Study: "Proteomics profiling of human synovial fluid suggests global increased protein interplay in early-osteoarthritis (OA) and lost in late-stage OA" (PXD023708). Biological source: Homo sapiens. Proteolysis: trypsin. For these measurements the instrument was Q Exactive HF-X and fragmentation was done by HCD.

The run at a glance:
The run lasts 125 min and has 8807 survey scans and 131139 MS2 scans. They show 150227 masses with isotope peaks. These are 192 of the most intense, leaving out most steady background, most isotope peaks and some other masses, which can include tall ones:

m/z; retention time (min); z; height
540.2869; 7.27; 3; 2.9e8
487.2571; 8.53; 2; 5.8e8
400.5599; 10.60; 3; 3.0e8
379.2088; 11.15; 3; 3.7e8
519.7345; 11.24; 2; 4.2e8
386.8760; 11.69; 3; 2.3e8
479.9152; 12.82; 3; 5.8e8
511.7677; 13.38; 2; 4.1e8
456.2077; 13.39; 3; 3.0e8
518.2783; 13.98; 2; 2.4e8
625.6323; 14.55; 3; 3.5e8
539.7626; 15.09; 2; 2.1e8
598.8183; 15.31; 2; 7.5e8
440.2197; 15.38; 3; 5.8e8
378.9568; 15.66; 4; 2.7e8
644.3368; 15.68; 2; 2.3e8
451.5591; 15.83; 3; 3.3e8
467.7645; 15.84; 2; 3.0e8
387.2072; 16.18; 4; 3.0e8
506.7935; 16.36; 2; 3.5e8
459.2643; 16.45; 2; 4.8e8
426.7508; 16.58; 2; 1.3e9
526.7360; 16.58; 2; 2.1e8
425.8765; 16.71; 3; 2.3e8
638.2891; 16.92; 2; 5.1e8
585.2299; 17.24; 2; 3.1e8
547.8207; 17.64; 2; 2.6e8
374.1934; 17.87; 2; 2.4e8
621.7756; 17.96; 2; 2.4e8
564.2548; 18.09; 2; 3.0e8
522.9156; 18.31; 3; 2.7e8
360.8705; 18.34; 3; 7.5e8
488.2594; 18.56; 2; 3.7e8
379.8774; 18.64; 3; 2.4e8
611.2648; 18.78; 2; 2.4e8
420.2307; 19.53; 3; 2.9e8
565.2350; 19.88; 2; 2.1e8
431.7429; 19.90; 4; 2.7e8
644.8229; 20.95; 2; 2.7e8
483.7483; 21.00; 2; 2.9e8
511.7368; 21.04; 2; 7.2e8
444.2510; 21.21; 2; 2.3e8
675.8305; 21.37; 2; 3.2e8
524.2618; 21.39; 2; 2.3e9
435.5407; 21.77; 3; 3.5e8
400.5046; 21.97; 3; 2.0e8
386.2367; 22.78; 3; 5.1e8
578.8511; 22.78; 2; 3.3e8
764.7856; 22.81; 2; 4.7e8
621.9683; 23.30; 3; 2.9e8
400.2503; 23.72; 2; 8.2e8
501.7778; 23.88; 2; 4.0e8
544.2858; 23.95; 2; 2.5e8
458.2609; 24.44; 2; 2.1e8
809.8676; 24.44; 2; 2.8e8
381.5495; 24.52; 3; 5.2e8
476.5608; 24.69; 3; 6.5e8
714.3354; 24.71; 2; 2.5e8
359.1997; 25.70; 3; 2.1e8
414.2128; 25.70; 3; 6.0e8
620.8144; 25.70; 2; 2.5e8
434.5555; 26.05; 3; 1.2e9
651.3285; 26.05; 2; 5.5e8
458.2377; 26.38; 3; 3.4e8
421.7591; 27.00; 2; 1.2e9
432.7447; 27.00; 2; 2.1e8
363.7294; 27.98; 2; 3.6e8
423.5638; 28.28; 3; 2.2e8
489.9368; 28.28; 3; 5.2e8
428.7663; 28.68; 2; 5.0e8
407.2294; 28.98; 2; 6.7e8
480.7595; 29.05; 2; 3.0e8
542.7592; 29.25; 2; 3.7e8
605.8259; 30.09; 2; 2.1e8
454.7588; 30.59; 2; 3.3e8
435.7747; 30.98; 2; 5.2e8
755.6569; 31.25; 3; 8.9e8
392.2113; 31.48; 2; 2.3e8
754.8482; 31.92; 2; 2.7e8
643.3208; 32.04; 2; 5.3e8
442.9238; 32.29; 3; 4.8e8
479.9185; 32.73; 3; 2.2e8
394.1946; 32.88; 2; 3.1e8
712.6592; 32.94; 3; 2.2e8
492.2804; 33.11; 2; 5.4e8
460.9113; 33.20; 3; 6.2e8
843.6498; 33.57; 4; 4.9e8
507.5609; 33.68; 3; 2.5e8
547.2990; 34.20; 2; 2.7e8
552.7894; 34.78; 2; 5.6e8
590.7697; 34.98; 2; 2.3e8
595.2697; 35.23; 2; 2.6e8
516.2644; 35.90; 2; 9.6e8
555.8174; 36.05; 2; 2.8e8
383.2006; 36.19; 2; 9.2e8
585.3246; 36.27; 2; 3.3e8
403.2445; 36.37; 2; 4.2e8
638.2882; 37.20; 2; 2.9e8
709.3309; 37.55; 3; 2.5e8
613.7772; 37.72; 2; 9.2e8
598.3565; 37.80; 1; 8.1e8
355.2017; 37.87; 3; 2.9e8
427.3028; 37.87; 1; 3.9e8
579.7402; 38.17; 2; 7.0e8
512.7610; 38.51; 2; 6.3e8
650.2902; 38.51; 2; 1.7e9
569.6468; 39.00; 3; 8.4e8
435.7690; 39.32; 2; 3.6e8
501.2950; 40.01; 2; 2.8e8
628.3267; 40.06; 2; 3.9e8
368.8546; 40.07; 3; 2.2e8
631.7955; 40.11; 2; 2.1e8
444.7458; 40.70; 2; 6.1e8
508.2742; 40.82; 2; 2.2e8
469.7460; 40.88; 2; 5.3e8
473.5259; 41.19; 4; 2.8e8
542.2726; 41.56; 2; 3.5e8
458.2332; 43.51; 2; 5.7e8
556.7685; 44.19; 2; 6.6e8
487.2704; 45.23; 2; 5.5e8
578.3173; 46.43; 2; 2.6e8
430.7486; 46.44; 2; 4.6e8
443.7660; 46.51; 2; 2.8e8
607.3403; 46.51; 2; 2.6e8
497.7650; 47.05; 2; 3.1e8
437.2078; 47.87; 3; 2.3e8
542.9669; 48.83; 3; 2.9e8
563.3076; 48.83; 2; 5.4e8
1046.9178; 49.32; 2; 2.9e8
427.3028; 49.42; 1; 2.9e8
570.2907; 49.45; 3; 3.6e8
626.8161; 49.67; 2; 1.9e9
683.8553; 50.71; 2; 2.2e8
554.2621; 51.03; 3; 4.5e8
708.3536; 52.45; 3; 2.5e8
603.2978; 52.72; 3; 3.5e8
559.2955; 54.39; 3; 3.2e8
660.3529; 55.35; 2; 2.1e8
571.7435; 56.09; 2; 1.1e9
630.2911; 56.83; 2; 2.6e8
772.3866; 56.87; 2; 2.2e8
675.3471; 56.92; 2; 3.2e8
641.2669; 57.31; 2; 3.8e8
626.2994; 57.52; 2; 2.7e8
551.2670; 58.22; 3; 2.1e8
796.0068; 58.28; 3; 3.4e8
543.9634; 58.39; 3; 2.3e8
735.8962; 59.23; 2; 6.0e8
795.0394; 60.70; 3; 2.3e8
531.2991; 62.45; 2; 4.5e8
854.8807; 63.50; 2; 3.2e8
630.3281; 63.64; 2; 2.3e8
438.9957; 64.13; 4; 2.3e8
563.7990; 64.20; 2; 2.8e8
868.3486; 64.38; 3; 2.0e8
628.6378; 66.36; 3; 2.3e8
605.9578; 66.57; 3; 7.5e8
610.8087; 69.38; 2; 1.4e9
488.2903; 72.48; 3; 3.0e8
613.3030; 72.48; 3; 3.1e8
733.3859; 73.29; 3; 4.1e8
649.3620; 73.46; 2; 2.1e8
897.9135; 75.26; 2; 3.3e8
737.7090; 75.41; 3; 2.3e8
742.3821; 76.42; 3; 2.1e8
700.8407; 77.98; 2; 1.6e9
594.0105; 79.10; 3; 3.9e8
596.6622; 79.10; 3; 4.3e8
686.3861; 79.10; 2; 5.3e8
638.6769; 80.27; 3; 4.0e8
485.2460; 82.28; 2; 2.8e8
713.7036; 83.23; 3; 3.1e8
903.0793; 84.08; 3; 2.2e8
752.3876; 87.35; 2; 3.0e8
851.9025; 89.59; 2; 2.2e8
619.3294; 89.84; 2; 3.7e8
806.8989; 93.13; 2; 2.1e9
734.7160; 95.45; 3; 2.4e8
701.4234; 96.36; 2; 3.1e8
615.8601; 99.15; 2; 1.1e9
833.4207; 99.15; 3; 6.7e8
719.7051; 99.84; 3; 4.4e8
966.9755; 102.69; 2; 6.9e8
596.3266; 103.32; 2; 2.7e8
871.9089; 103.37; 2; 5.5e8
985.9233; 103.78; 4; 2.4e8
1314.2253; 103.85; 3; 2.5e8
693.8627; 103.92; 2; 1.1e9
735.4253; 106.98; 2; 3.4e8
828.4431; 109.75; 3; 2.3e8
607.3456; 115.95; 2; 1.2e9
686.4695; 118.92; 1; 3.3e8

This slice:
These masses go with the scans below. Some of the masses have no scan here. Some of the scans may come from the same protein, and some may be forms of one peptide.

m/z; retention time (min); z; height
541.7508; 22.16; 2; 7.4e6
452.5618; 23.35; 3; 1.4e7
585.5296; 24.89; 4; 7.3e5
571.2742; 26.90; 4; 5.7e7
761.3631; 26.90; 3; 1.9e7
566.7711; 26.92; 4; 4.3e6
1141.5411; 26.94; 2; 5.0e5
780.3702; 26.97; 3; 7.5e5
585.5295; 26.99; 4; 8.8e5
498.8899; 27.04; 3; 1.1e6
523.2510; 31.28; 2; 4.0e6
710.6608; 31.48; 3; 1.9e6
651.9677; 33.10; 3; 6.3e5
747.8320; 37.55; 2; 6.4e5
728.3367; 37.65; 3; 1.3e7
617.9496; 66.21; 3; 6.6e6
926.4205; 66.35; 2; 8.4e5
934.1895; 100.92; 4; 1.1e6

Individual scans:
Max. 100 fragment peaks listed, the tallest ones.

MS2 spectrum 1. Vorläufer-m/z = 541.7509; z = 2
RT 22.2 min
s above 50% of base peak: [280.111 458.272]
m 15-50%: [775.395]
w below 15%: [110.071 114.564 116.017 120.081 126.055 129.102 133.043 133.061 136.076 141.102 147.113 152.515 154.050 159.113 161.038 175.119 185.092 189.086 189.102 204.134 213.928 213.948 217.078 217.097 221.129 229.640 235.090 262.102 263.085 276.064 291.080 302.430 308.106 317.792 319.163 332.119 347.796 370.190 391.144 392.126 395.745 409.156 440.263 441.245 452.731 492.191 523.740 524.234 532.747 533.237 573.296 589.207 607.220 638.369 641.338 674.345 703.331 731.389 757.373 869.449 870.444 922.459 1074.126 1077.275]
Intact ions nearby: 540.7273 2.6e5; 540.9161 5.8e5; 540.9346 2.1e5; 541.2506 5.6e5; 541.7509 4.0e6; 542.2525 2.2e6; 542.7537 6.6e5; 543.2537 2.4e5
First choice: C(cam)FTTDPSVR (confidence 99%)
Peak annotations: 175.119 (y1), 458.272 (y4), 229.640 (y4++), 573.296 (y5), 674.345 (y6), 775.395 (y7), 922.459 (y8), 308.106 (b2), 409.156 (b3), 440.263 (y4-H2O), 441.245 (y4-NH3), 221.129 (y4-NH3++), 757.373 (y7-H2O), 452.731 (y8-H2O++), 391.144 (b3-H2O), 492.191 (b4-H2O), 607.220 (b5-H2O), 133.043 (a1), 280.111 (a2), 532.747 (prec-H2O++), 533.237 (prec-NH3++), 185.092 (internal PS), 120.081 (imm(F))

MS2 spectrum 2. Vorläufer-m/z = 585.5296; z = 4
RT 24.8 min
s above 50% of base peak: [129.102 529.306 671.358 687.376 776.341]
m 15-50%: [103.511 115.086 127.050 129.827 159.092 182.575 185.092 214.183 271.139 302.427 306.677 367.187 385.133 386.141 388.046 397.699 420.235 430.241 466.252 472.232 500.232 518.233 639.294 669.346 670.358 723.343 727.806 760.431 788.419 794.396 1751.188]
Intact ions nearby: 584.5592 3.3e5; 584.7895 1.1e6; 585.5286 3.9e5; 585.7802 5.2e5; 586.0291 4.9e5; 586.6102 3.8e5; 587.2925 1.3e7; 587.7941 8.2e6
First choice: RATTVTGTPC(cam)QDWAAQEPH(cam)R (confidence 40%)
Peak annotations: 466.252 (y3), 723.343 (y5), 794.396 (y6), 397.699 (y6++), 727.806 (y11++), 776.341 (y12++), 430.241 (b4), 529.306 (b5), 687.376 (b7), 788.419 (b8), 639.294 (y10-NH3++), 306.677 (b6-H2O++), 670.358 (b7-NH3), 760.431 (a8), 271.139 (internal AAQ), 159.092 (imm(W))

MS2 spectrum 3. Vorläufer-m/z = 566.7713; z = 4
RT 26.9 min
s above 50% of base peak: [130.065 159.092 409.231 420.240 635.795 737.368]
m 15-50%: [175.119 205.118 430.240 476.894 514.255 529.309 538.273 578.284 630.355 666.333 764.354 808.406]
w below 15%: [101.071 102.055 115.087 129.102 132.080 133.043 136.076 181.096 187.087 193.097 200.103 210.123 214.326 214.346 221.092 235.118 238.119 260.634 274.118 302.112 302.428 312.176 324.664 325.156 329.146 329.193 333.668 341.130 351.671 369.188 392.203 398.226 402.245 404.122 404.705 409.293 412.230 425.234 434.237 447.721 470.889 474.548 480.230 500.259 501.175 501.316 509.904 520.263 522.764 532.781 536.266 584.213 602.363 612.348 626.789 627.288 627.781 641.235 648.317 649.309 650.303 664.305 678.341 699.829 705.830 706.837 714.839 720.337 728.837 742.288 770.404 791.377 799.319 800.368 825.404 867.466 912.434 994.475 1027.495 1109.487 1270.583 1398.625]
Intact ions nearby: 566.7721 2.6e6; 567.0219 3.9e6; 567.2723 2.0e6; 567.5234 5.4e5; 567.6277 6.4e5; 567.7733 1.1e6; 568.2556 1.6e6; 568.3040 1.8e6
First choice: RATTVTGT(-h2o)PC(cam)QDWAAQEPHR (confidence 85%)
Peak annotations: 175.119 (y1), 312.176 (y2), 409.231 (y3), 205.118 (y3++), 538.273 (y4), 666.333 (y5), 333.668 (y5++), 737.368 (y6), 369.188 (y6++), 808.406 (y7), 404.705 (y7++), 994.475 (y8), 329.193 (b3), 430.240 (b4), 529.309 (b5), 630.355 (b6), 770.404 (b8), 867.466 (b9), 434.237 (b9++), 1027.495 (b10), 514.255 (b10++), 578.284 (b11++), 1270.583 (b12), 635.795 (b12++), 728.837 (b13++), 764.354 (b14++), 392.203 (y3-NH3), 520.263 (y4-H2O), 260.634 (y4-H2O++), 648.317 (y5-H2O), 649.309 (y5-NH3), 324.664 (y5-H2O++), 325.156 (y5-NH3++), 720.337 (y6-NH3), 791.377 (y7-NH3), 412.230 (b4-H2O), 612.348 (b6-H2O), 425.234 (b9-H2O++), 626.789 (b12-H2O++), 627.288 (b12-NH3++), 402.245 (a4), 501.316 (a5), 602.363 (a6), 181.096 (internal T(-h2o)P), 200.103 (internal AQ), 235.118 (internal PH), 238.119 (internal GT(-h2o)P), 274.118 (internal DW-CO), 302.112 (internal DW), 329.146 (internal AQE), 341.130 (internal T(-h2o)PC(cam)), 404.122 (internal C(cam)QD), 501.175 (internal PC(cam)QD), 101.071 (imm(Q)), 102.055 (imm(E)), 133.043 (imm(C(cam))), 159.092 (imm(W))

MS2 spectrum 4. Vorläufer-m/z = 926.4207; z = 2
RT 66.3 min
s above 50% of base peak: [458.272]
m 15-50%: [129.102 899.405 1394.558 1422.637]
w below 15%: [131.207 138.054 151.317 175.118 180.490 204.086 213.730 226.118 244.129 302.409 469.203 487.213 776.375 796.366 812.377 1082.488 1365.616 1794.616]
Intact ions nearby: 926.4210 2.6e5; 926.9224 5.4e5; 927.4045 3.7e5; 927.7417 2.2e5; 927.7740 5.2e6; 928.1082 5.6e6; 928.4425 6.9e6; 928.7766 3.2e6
First choice: DADKGPWC(cam)FTTDPSVR (confidence 90%)
Peak annotations: 175.118 (y1), 458.272 (y4), 1082.488 (y9), 1365.616 (y11), 1422.637 (y12), 487.213 (b5), 1394.558 (b12), 469.203 (b5-H2O), 244.129 (internal DK)

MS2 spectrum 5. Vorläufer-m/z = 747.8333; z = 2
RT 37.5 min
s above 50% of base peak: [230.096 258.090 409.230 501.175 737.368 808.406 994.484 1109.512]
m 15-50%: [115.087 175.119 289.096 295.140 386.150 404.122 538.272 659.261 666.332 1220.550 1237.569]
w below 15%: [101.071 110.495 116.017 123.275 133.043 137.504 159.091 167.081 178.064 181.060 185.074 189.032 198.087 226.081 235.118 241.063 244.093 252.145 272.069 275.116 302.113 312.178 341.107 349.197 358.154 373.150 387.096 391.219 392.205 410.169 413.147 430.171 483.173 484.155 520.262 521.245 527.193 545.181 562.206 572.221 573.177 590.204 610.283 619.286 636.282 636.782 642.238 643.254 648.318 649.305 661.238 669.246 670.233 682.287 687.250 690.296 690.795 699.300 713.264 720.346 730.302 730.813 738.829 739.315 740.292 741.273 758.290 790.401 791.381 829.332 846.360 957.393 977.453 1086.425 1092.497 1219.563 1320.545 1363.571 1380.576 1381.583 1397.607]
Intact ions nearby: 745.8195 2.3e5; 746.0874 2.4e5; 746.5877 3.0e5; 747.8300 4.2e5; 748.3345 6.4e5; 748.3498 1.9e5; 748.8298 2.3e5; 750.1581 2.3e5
Compared with scan 3, the neutral mass is about 769.40 Da lighter. The peaks in common include that scan's y1, y2, y3, y4, y5, y6, y7 and y8. Shifted by that mass: that scan's b10 to 258.090 (b2 here), b12 to 501.175 (b4 here).
First choice: PC(cam)QDWAAQEPHR (confidence 99%)
Peak annotations: 175.119 (y1), 312.178 (y2), 409.230 (y3), 538.272 (y4), 666.332 (y5), 737.368 (y6), 808.406 (y7), 994.484 (y8), 1109.512 (y9), 1237.569 (y10), 619.286 (y10++), 1397.607 (y11), 699.300 (y11++), 258.090 (b2), 386.150 (b3), 501.175 (b4), 687.250 (b5), 758.290 (b6), 829.332 (b7), 957.393 (b8), 1086.425 (b9), 1320.545 (b11), 391.219 (y3-H2O), 392.205 (y3-NH3), 520.262 (y4-H2O), 521.245 (y4-NH3), 648.318 (y5-H2O), 649.305 (y5-NH3), 720.346 (y6-NH3), 790.401 (y7-H2O), 791.381 (y7-NH3), 977.453 (y8-NH3), 1219.563 (y10-H2O), 1220.550 (y10-NH3), 610.283 (y10-H2O++), 1380.576 (y11-NH3), 690.296 (y11-H2O++), 690.795 (y11-NH3++), 669.246 (b5-H2O), 670.233 (b5-NH3), 741.273 (b6-NH3), 230.096 (a2), 358.154 (a3), 659.261 (a5), 738.829 (prec-H2O++), 739.315 (prec-NH3++), 235.118 (internal PH), 244.093 (internal QD), 289.096 (internal C(cam)Q), 302.113 (internal DW), 373.150 (internal DWA), 404.122 (internal C(cam)QD), 430.171 (internal QDW), 590.204 (internal C(cam)QDW), 101.071 (imm(Q)), 133.043 (imm(C(cam))), 159.091 (imm(W)), 1381.583 (y11-NH3 M+1)

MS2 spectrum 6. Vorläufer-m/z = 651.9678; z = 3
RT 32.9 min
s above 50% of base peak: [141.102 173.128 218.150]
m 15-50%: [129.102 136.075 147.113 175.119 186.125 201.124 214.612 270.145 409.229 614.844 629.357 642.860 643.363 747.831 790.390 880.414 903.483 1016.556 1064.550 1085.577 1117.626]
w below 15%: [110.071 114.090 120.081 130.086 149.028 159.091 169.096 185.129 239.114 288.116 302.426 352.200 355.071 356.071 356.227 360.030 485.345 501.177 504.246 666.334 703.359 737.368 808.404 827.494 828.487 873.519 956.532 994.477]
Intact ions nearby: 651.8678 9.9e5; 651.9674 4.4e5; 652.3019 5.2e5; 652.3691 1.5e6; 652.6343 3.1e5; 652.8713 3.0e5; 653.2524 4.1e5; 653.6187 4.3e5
Compared with scan 5, the neutral mass is about 459.23 Da heavier. The peaks in common include that scan's y1, y3, y5, y6, y7 and y8.
First choice: TVTGTPC(cam)QDWAAQEPHR (confidence 99%)
Peak annotations: 175.119 (y1), 409.229 (y3), 666.334 (y5), 737.368 (y6), 808.404 (y7), 994.477 (y8), 747.831 (y12++), 201.124 (b2), 790.390 (y7-H2O), 173.128 (a2), 501.177 (internal PC(cam)QD), 110.071 (imm(H)), 159.091 (imm(W))

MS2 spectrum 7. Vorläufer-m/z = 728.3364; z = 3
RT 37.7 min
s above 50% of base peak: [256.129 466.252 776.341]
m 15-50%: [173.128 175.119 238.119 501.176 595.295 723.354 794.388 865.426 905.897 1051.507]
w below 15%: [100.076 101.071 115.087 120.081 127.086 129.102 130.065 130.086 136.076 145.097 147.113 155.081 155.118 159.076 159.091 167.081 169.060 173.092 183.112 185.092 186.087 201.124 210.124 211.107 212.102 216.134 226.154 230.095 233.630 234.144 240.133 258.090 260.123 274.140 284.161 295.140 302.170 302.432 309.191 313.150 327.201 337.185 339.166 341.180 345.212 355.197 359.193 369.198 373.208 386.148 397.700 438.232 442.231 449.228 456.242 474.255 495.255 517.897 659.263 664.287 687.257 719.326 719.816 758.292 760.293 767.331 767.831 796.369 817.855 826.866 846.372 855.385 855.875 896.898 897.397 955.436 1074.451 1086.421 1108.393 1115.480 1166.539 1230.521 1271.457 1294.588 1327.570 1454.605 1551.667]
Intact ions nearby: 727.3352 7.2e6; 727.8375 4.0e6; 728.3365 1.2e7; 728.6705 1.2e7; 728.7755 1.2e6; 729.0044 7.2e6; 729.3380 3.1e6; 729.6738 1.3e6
First choice: ATTVTGTPC(cam)QDWAAQEPH(cam)R (confidence 90%)
Peak annotations: 175.119 (y1), 369.198 (y2), 466.252 (y3), 233.630 (y3++), 595.295 (y4), 723.354 (y5), 794.388 (y6), 397.700 (y6++), 865.426 (y7), 1051.507 (y8), 1166.539 (y9), 1294.588 (y10), 1454.605 (y11), 1551.667 (y12), 776.341 (y12++), 826.866 (y13++), 855.385 (y14++), 905.897 (y15++), 955.436 (y16++), 173.092 (b2), 274.140 (b3), 373.208 (b4), 474.255 (b5), 449.228 (y3-NH3), 767.331 (y12-H2O++), 767.831 (y12-NH3++), 817.855 (y13-H2O++), 846.372 (y14-H2O++), 896.898 (y15-H2O++), 897.397 (y15-NH3++), 155.081 (b2-H2O), 256.129 (b3-H2O), 355.197 (b4-H2O), 456.242 (b5-H2O), 1115.480 (b11-NH3), 145.097 (a2), 345.212 (a4), 159.076 (internal TG), 173.128 (internal TV-CO), 183.112 (internal TV-H2O), 201.124 (internal TV), 230.095 (internal PC(cam)-CO), 258.090 (internal PC(cam)), 260.123 (internal TGT), 284.161 (internal TTV-H2O), 302.170 (internal TTV), 359.193 (internal TVTG), 386.148 (internal PC(cam)Q), 501.176 (internal PC(cam)QD), 687.257 (internal PC(cam)QDW), 758.292 (internal PC(cam)QDWA), 101.071 (imm(Q)), 159.091 (imm(W))

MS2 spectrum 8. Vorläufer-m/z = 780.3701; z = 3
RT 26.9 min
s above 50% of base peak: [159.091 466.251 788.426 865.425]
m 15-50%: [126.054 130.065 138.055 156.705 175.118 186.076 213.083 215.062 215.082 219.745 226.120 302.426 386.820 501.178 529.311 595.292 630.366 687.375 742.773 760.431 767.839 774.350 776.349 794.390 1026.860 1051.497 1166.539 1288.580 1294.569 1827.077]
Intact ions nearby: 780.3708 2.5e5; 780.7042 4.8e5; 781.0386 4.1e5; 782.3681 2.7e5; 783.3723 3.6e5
Relative to scan 3, the neutral mass is about 75.03 Da heavier. The peaks in common include that scan's b5, b6 and y1.
First choice: RATTVTGTPC(cam)QDWAAQEPH(cam)R (confidence 75%)
Peak annotations: 175.118 (y1), 466.251 (y3), 595.292 (y4), 794.390 (y6), 865.425 (y7), 1051.497 (y8), 1166.539 (y9), 1294.569 (y10), 776.349 (y12++), 529.311 (b5), 630.366 (b6), 687.375 (b7), 788.426 (b8), 1288.580 (b12), 767.839 (y12-NH3++), 760.431 (a8), 501.178 (internal PC(cam)QD), 159.091 (imm(W))

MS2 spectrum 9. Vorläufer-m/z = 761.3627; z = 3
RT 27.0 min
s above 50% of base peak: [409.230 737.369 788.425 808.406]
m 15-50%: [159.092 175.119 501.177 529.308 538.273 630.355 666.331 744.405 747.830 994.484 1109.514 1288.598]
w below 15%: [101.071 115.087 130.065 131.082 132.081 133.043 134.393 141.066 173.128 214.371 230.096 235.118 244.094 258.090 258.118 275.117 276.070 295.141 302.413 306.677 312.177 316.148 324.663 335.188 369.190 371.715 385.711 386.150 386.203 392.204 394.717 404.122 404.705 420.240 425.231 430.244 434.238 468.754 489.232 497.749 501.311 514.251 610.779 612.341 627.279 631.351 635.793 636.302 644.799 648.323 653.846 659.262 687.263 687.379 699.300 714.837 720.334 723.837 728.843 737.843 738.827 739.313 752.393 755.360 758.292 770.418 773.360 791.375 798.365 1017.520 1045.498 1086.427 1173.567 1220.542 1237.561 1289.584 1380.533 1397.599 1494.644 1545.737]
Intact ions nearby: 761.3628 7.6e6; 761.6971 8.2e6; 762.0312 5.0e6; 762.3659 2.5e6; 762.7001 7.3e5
Relative to scan 3, the neutral mass is about 18.01 Da heavier. The peaks in common include that scan's y3, y4, y5, y6, y6++, y7, y7++ and y8. Shifted by that mass, divided by the ion's charge: that scan's b8 to 788.425, b10 to 1045.498, b12 to 1288.598, b12++ to 644.799, b13++ to 737.843.
First choice: RATTVTGTPC(cam)QDWAAQEPHR (confidence 99%)
Peak annotations: 175.119 (y1), 312.177 (y2), 409.230 (y3), 538.273 (y4), 666.331 (y5), 737.369 (y6), 369.190 (y6++), 808.406 (y7), 404.705 (y7++), 994.484 (y8), 497.749 (y8++), 1109.514 (y9), 1237.561 (y10), 1397.599 (y11), 699.300 (y11++), 1494.644 (y12), 747.830 (y12++), 430.244 (b4), 529.308 (b5), 630.355 (b6), 687.379 (b7), 788.425 (b8), 394.717 (b8++), 1045.498 (b10), 1173.567 (b11), 1288.598 (b12), 644.799 (b12++), 737.843 (b13++), 773.360 (b14++), 392.204 (y3-NH3), 648.323 (y5-H2O), 324.663 (y5-H2O++), 720.334 (y6-NH3), 791.375 (y7-NH3), 489.232 (y8-NH3++), 1220.542 (y10-NH3), 610.779 (y10-NH3++), 738.827 (y12-H2O++), 739.313 (y12-NH3++), 612.341 (b6-H2O), 306.677 (b6-H2O++), 335.188 (b7-H2O++), 770.418 (b8-H2O), 385.711 (b8-H2O++), 386.203 (b8-NH3++), 434.238 (b9-H2O++), 514.251 (b10-H2O++), 635.793 (b12-H2O++), 728.843 (b13-H2O++), 501.311 (a5), 1017.520 (a10), 755.360 (prec-H2O+++), 230.096 (internal PC(cam)-CO), 235.118 (internal PH), 244.094 (internal QD), 258.090 (internal PC(cam)), 386.150 (internal PC(cam)Q), 404.122 (internal C(cam)QD), 501.177 (internal PC(cam)QD), 758.292 (internal PC(cam)QDWA), 101.071 (imm(Q)), 133.043 (imm(C(cam))), 159.092 (imm(W))

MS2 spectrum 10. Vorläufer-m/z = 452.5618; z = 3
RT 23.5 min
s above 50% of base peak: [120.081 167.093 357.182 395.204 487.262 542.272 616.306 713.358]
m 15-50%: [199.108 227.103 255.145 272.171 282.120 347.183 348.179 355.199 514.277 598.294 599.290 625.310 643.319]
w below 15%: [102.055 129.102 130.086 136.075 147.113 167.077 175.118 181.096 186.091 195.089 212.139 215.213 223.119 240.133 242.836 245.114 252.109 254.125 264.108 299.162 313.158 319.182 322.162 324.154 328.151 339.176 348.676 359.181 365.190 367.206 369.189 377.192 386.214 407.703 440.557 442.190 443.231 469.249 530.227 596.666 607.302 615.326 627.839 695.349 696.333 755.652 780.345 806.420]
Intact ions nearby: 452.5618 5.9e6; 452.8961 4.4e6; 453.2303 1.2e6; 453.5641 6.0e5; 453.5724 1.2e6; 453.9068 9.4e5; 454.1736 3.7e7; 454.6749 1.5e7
First choice: H(cam)SIFTPETNPR (confidence 75%); else (cam)-HSIFTPETNPR (confidence 10%)
Same sequence; the site is what is uncertain.
Peak annotations (first sequence): 175.118 (y1), 272.171 (y2), 386.214 (y3), 487.262 (y4), 616.306 (y5), 713.358 (y6), 357.182 (y6++), 407.703 (y7++), 282.120 (b2), 395.204 (b3), 542.272 (b4), 643.319 (b5), 322.162 (b5++), 255.145 (y2-NH3), 369.189 (y3-NH3), 469.249 (y4-H2O), 598.294 (y5-H2O), 695.349 (y6-H2O), 696.333 (y6-NH3), 348.179 (y6-H2O++), 264.108 (b2-H2O), 377.192 (b3-H2O), 625.310 (b5-H2O), 313.158 (b5-H2O++), 167.093 (a1), 254.125 (a2), 367.206 (a3), 514.277 (a4), 615.326 (a5), 181.096 (internal TP-H2O), 199.108 (internal TP), 227.103 (internal PE), 328.151 (internal TPE), 442.190 (internal PETN), 102.055 (imm(E)), 120.081 (imm(F))

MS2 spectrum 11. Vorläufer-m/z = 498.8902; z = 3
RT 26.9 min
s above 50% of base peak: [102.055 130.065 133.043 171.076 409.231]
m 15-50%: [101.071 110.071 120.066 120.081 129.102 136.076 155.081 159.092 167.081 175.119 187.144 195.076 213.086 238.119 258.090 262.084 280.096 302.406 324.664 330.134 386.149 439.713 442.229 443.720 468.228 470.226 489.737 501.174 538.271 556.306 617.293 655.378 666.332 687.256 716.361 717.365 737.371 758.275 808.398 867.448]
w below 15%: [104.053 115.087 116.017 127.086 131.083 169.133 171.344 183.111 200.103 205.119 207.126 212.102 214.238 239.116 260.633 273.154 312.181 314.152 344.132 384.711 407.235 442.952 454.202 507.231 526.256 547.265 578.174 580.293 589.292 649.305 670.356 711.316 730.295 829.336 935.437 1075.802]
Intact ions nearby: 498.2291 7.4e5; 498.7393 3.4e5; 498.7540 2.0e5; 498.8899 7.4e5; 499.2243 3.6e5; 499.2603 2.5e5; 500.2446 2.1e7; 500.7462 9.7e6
Same neutral mass as scan 5, at another charge, but 11 min earlier. Shared peaks include that scan's b7, y1, y2, y3, y4, y5, y6 and y7.
First choice: PC(cam)QDWAAQEPHR (confidence 99%)
Peak annotations: 175.119 (y1), 312.181 (y2), 409.231 (y3), 205.119 (y3++), 538.271 (y4), 666.332 (y5), 737.371 (y6), 808.398 (y7), 258.090 (b2), 386.149 (b3), 501.174 (b4), 687.256 (b5), 829.336 (b7), 260.633 (y4-H2O++), 649.305 (y5-NH3), 324.664 (y5-H2O++), 101.071 (imm(Q)), 102.055 (imm(E)), 110.071 (imm(H)), 133.043 (imm(C(cam))), 159.092 (imm(W))

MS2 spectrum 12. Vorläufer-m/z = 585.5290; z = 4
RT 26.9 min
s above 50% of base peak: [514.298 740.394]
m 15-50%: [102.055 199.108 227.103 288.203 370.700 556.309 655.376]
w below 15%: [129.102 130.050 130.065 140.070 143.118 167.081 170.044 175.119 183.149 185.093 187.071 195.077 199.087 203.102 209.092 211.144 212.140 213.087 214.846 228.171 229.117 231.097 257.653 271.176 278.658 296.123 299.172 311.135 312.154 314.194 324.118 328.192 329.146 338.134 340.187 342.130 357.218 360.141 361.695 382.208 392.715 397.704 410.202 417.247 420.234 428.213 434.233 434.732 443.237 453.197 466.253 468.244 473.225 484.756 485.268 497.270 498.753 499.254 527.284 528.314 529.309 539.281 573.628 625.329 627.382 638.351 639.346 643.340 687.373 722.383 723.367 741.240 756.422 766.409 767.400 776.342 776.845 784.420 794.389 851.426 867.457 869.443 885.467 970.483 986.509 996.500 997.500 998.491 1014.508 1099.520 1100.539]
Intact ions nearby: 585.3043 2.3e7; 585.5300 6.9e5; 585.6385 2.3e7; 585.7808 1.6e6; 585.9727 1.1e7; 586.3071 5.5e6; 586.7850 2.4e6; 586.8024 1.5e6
First choice: none found

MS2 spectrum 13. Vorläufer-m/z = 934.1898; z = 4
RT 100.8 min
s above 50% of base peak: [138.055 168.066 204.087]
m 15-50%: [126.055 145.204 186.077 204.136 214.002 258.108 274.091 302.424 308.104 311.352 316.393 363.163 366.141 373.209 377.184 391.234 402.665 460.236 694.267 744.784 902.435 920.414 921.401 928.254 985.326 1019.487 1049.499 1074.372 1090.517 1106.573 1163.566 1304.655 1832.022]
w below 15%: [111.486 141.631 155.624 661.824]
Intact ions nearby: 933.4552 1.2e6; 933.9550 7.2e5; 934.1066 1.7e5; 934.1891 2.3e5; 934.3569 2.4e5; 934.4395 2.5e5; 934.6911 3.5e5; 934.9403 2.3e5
First choice: KC(cam)SGTEASVVAPPPVVLLPDVETPSEEDC(cam)M(ox)FGN(deam)GK (confidence 55%)
Peak annotations: 204.136 (y2), 1074.372 (y9), 694.267 (y12++), 744.784 (y13++), 920.414 (b9), 1019.487 (b10), 1090.517 (b11), 402.665 (b8-NH3++)

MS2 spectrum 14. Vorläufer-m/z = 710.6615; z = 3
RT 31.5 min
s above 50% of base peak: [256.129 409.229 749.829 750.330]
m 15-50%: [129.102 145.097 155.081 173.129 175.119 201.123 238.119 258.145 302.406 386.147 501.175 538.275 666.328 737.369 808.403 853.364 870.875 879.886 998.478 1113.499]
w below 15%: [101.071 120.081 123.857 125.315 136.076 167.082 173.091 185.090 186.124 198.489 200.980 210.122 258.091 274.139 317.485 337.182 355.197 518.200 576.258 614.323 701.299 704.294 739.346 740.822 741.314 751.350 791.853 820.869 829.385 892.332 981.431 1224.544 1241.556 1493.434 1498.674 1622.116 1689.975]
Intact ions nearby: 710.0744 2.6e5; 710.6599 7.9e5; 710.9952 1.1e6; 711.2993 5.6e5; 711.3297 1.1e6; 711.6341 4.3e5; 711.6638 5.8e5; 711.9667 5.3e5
Compared with scan 7, this peptide measures about 53.02 Da lighter. The peaks in common include that scan's b2, b3 and y1. Shifted by that mass, divided by the ion's charge: that scan's y8 to 998.478, y9 to 1113.499, y10 to 1241.556, y12++ to 749.829.
First choice: ATTVTGTPC(cam)QDW(kyn)AAQEPHR (confidence 90%)
Peak annotations: 175.119 (y1), 409.229 (y3), 538.275 (y4), 666.328 (y5), 737.369 (y6), 808.403 (y7), 998.478 (y8), 1113.499 (y9), 1241.556 (y10), 701.299 (y11++), 749.829 (y12++), 173.091 (b2), 274.139 (b3), 1224.544 (y10-NH3), 740.822 (y12-H2O++), 741.314 (y12-NH3++), 870.875 (y15-NH3++), 155.081 (b2-H2O), 256.129 (b3-H2O), 355.197 (b4-H2O), 145.097 (a2), 173.129 (internal TV-CO), 201.123 (internal TV), 258.091 (internal PC(cam)), 258.145 (internal VTG), 386.147 (internal PC(cam)Q), 501.175 (internal PC(cam)QD), 101.071 (imm(Q)), 750.330 (y12++ M+1)

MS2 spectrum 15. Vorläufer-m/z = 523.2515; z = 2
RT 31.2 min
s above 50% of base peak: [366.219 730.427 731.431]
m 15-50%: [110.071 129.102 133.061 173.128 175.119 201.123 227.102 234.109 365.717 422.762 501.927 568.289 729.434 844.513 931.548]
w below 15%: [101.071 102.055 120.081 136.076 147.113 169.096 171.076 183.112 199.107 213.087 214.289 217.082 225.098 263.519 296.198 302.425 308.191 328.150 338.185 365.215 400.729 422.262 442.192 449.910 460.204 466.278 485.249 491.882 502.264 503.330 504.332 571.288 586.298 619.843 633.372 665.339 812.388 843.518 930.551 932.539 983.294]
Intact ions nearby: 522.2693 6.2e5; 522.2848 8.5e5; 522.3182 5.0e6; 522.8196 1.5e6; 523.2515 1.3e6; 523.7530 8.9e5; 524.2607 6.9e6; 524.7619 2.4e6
First choice: HSIFTPETN (confidence 99%)
Peak annotations: 133.061 (y1), 234.109 (y2), 460.204 (y4), 225.098 (b2), 338.185 (b3), 485.249 (b4), 586.298 (b5), 812.388 (b7), 217.082 (y2-NH3), 442.192 (y4-H2O), 568.289 (b5-H2O), 665.339 (b6-H2O), 328.150 (internal TPE), 102.055 (imm(E)), 110.071 (imm(H)), 120.081 (imm(F))

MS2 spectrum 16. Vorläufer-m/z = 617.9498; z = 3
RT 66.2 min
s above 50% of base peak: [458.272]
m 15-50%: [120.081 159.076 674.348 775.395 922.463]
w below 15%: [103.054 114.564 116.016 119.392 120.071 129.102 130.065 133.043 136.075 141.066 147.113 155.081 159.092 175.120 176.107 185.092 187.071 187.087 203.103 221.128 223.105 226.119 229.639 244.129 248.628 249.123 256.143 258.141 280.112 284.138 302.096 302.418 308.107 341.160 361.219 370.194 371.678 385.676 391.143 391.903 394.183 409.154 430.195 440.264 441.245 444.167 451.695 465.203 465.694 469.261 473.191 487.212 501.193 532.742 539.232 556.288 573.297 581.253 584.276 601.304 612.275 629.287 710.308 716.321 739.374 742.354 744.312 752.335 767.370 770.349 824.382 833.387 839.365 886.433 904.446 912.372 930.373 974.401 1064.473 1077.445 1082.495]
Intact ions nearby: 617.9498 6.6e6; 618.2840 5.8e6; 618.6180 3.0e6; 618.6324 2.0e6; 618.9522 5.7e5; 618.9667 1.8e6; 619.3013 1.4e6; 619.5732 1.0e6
Same neutral mass as scan 4, at another charge and at about the same time. Recurring here: scan 4's b5, y1, y4 and y9.
First choice: DADKGPWC(cam)FTTDPSVR (confidence 99%)
Peak annotations: 175.120 (y1), 361.219 (y3), 458.272 (y4), 229.639 (y4++), 573.297 (y5), 674.348 (y6), 775.395 (y7), 922.463 (y8), 1082.495 (y9), 833.387 (y14++), 187.071 (b2), 302.096 (b3), 430.195 (b4), 487.212 (b5), 584.276 (b6), 770.349 (b7), 385.676 (b7++), 930.373 (b8), 465.694 (b8++), 1077.445 (b9), 539.232 (b9++), 839.365 (b15++), 440.264 (y4-H2O), 441.245 (y4-NH3), 221.128 (y4-NH3++), 904.446 (y8-H2O), 1064.473 (y9-H2O), 532.742 (y9-H2O++), 767.370 (y13-NH3++), 824.382 (y14-H2O++), 752.335 (b7-H2O), 912.372 (b8-H2O), 159.076 (a2), 742.354 (a7), 612.275 (prec-NH3+++), 155.081 (internal GP), 185.092 (internal PS), 203.103 (internal TT), 244.129 (internal DK), 249.123 (internal FT), 256.143 (internal PW-CO), 280.112 (internal C(cam)F-CO), 284.138 (internal PW), 308.107 (internal C(cam)F), 341.160 (internal GPW), 391.143 (internal C(cam)FT-H2O), 409.154 (internal C(cam)FT), 444.167 (internal PWC(cam)), 501.193 (internal GPWC(cam)), 120.081 (imm(F)), 133.043 (imm(C(cam))), 159.092 (imm(W))

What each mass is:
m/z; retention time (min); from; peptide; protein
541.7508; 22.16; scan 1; C(cam)FTTDPSVR; PLG
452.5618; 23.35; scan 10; H(cam)SIFTPETNPR (site uncertain); PLG
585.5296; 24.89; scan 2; RATTVTGTPC(cam)QDWAAQEPH(cam)R (only a guess); PLG, if the peptide is right
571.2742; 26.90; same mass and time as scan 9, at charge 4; RATTVTGTPC(cam)QDWAAQEPHR; PLG
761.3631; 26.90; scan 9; RATTVTGTPC(cam)QDWAAQEPHR; PLG
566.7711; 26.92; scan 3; RATTVTGT(-h2o)PC(cam)QDWAAQEPHR; PLG
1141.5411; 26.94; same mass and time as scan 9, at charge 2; RATTVTGTPC(cam)QDWAAQEPHR; PLG
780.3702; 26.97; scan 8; RATTVTGTPC(cam)QDWAAQEPH(cam)R (uncertain); PLG, if the peptide is right
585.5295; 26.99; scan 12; unassigned; -
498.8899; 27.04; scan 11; PC(cam)QDWAAQEPHR; PLG
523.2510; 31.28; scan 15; HSIFTPETN; PLG
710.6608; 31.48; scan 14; ATTVTGTPC(cam)QDW(kyn)AAQEPHR; PLG
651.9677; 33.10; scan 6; TVTGTPC(cam)QDWAAQEPHR; PLG
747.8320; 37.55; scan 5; PC(cam)QDWAAQEPHR; PLG
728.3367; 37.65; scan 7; ATTVTGTPC(cam)QDWAAQEPH(cam)R; PLG
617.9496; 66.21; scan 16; DADKGPWC(cam)FTTDPSVR; PLG
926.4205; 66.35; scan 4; DADKGPWC(cam)FTTDPSVR; PLG
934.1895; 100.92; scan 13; KC(cam)SGTEASVVAPPPVVLLPDVETPSEEDC(cam)M(ox)FGN(deam)GK (uncertain); PLG, if the peptide is right

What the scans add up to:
- Scans 1, 3, 4, 5, 6, 7, 9, 10, 11, 14, 15 and 16: 8 peptides of Plasminogen (PLG, P00747). These scans cover residues 430-445 and 493-523 of its 810 residues. Scans 2, 8 and 13 may belong here too.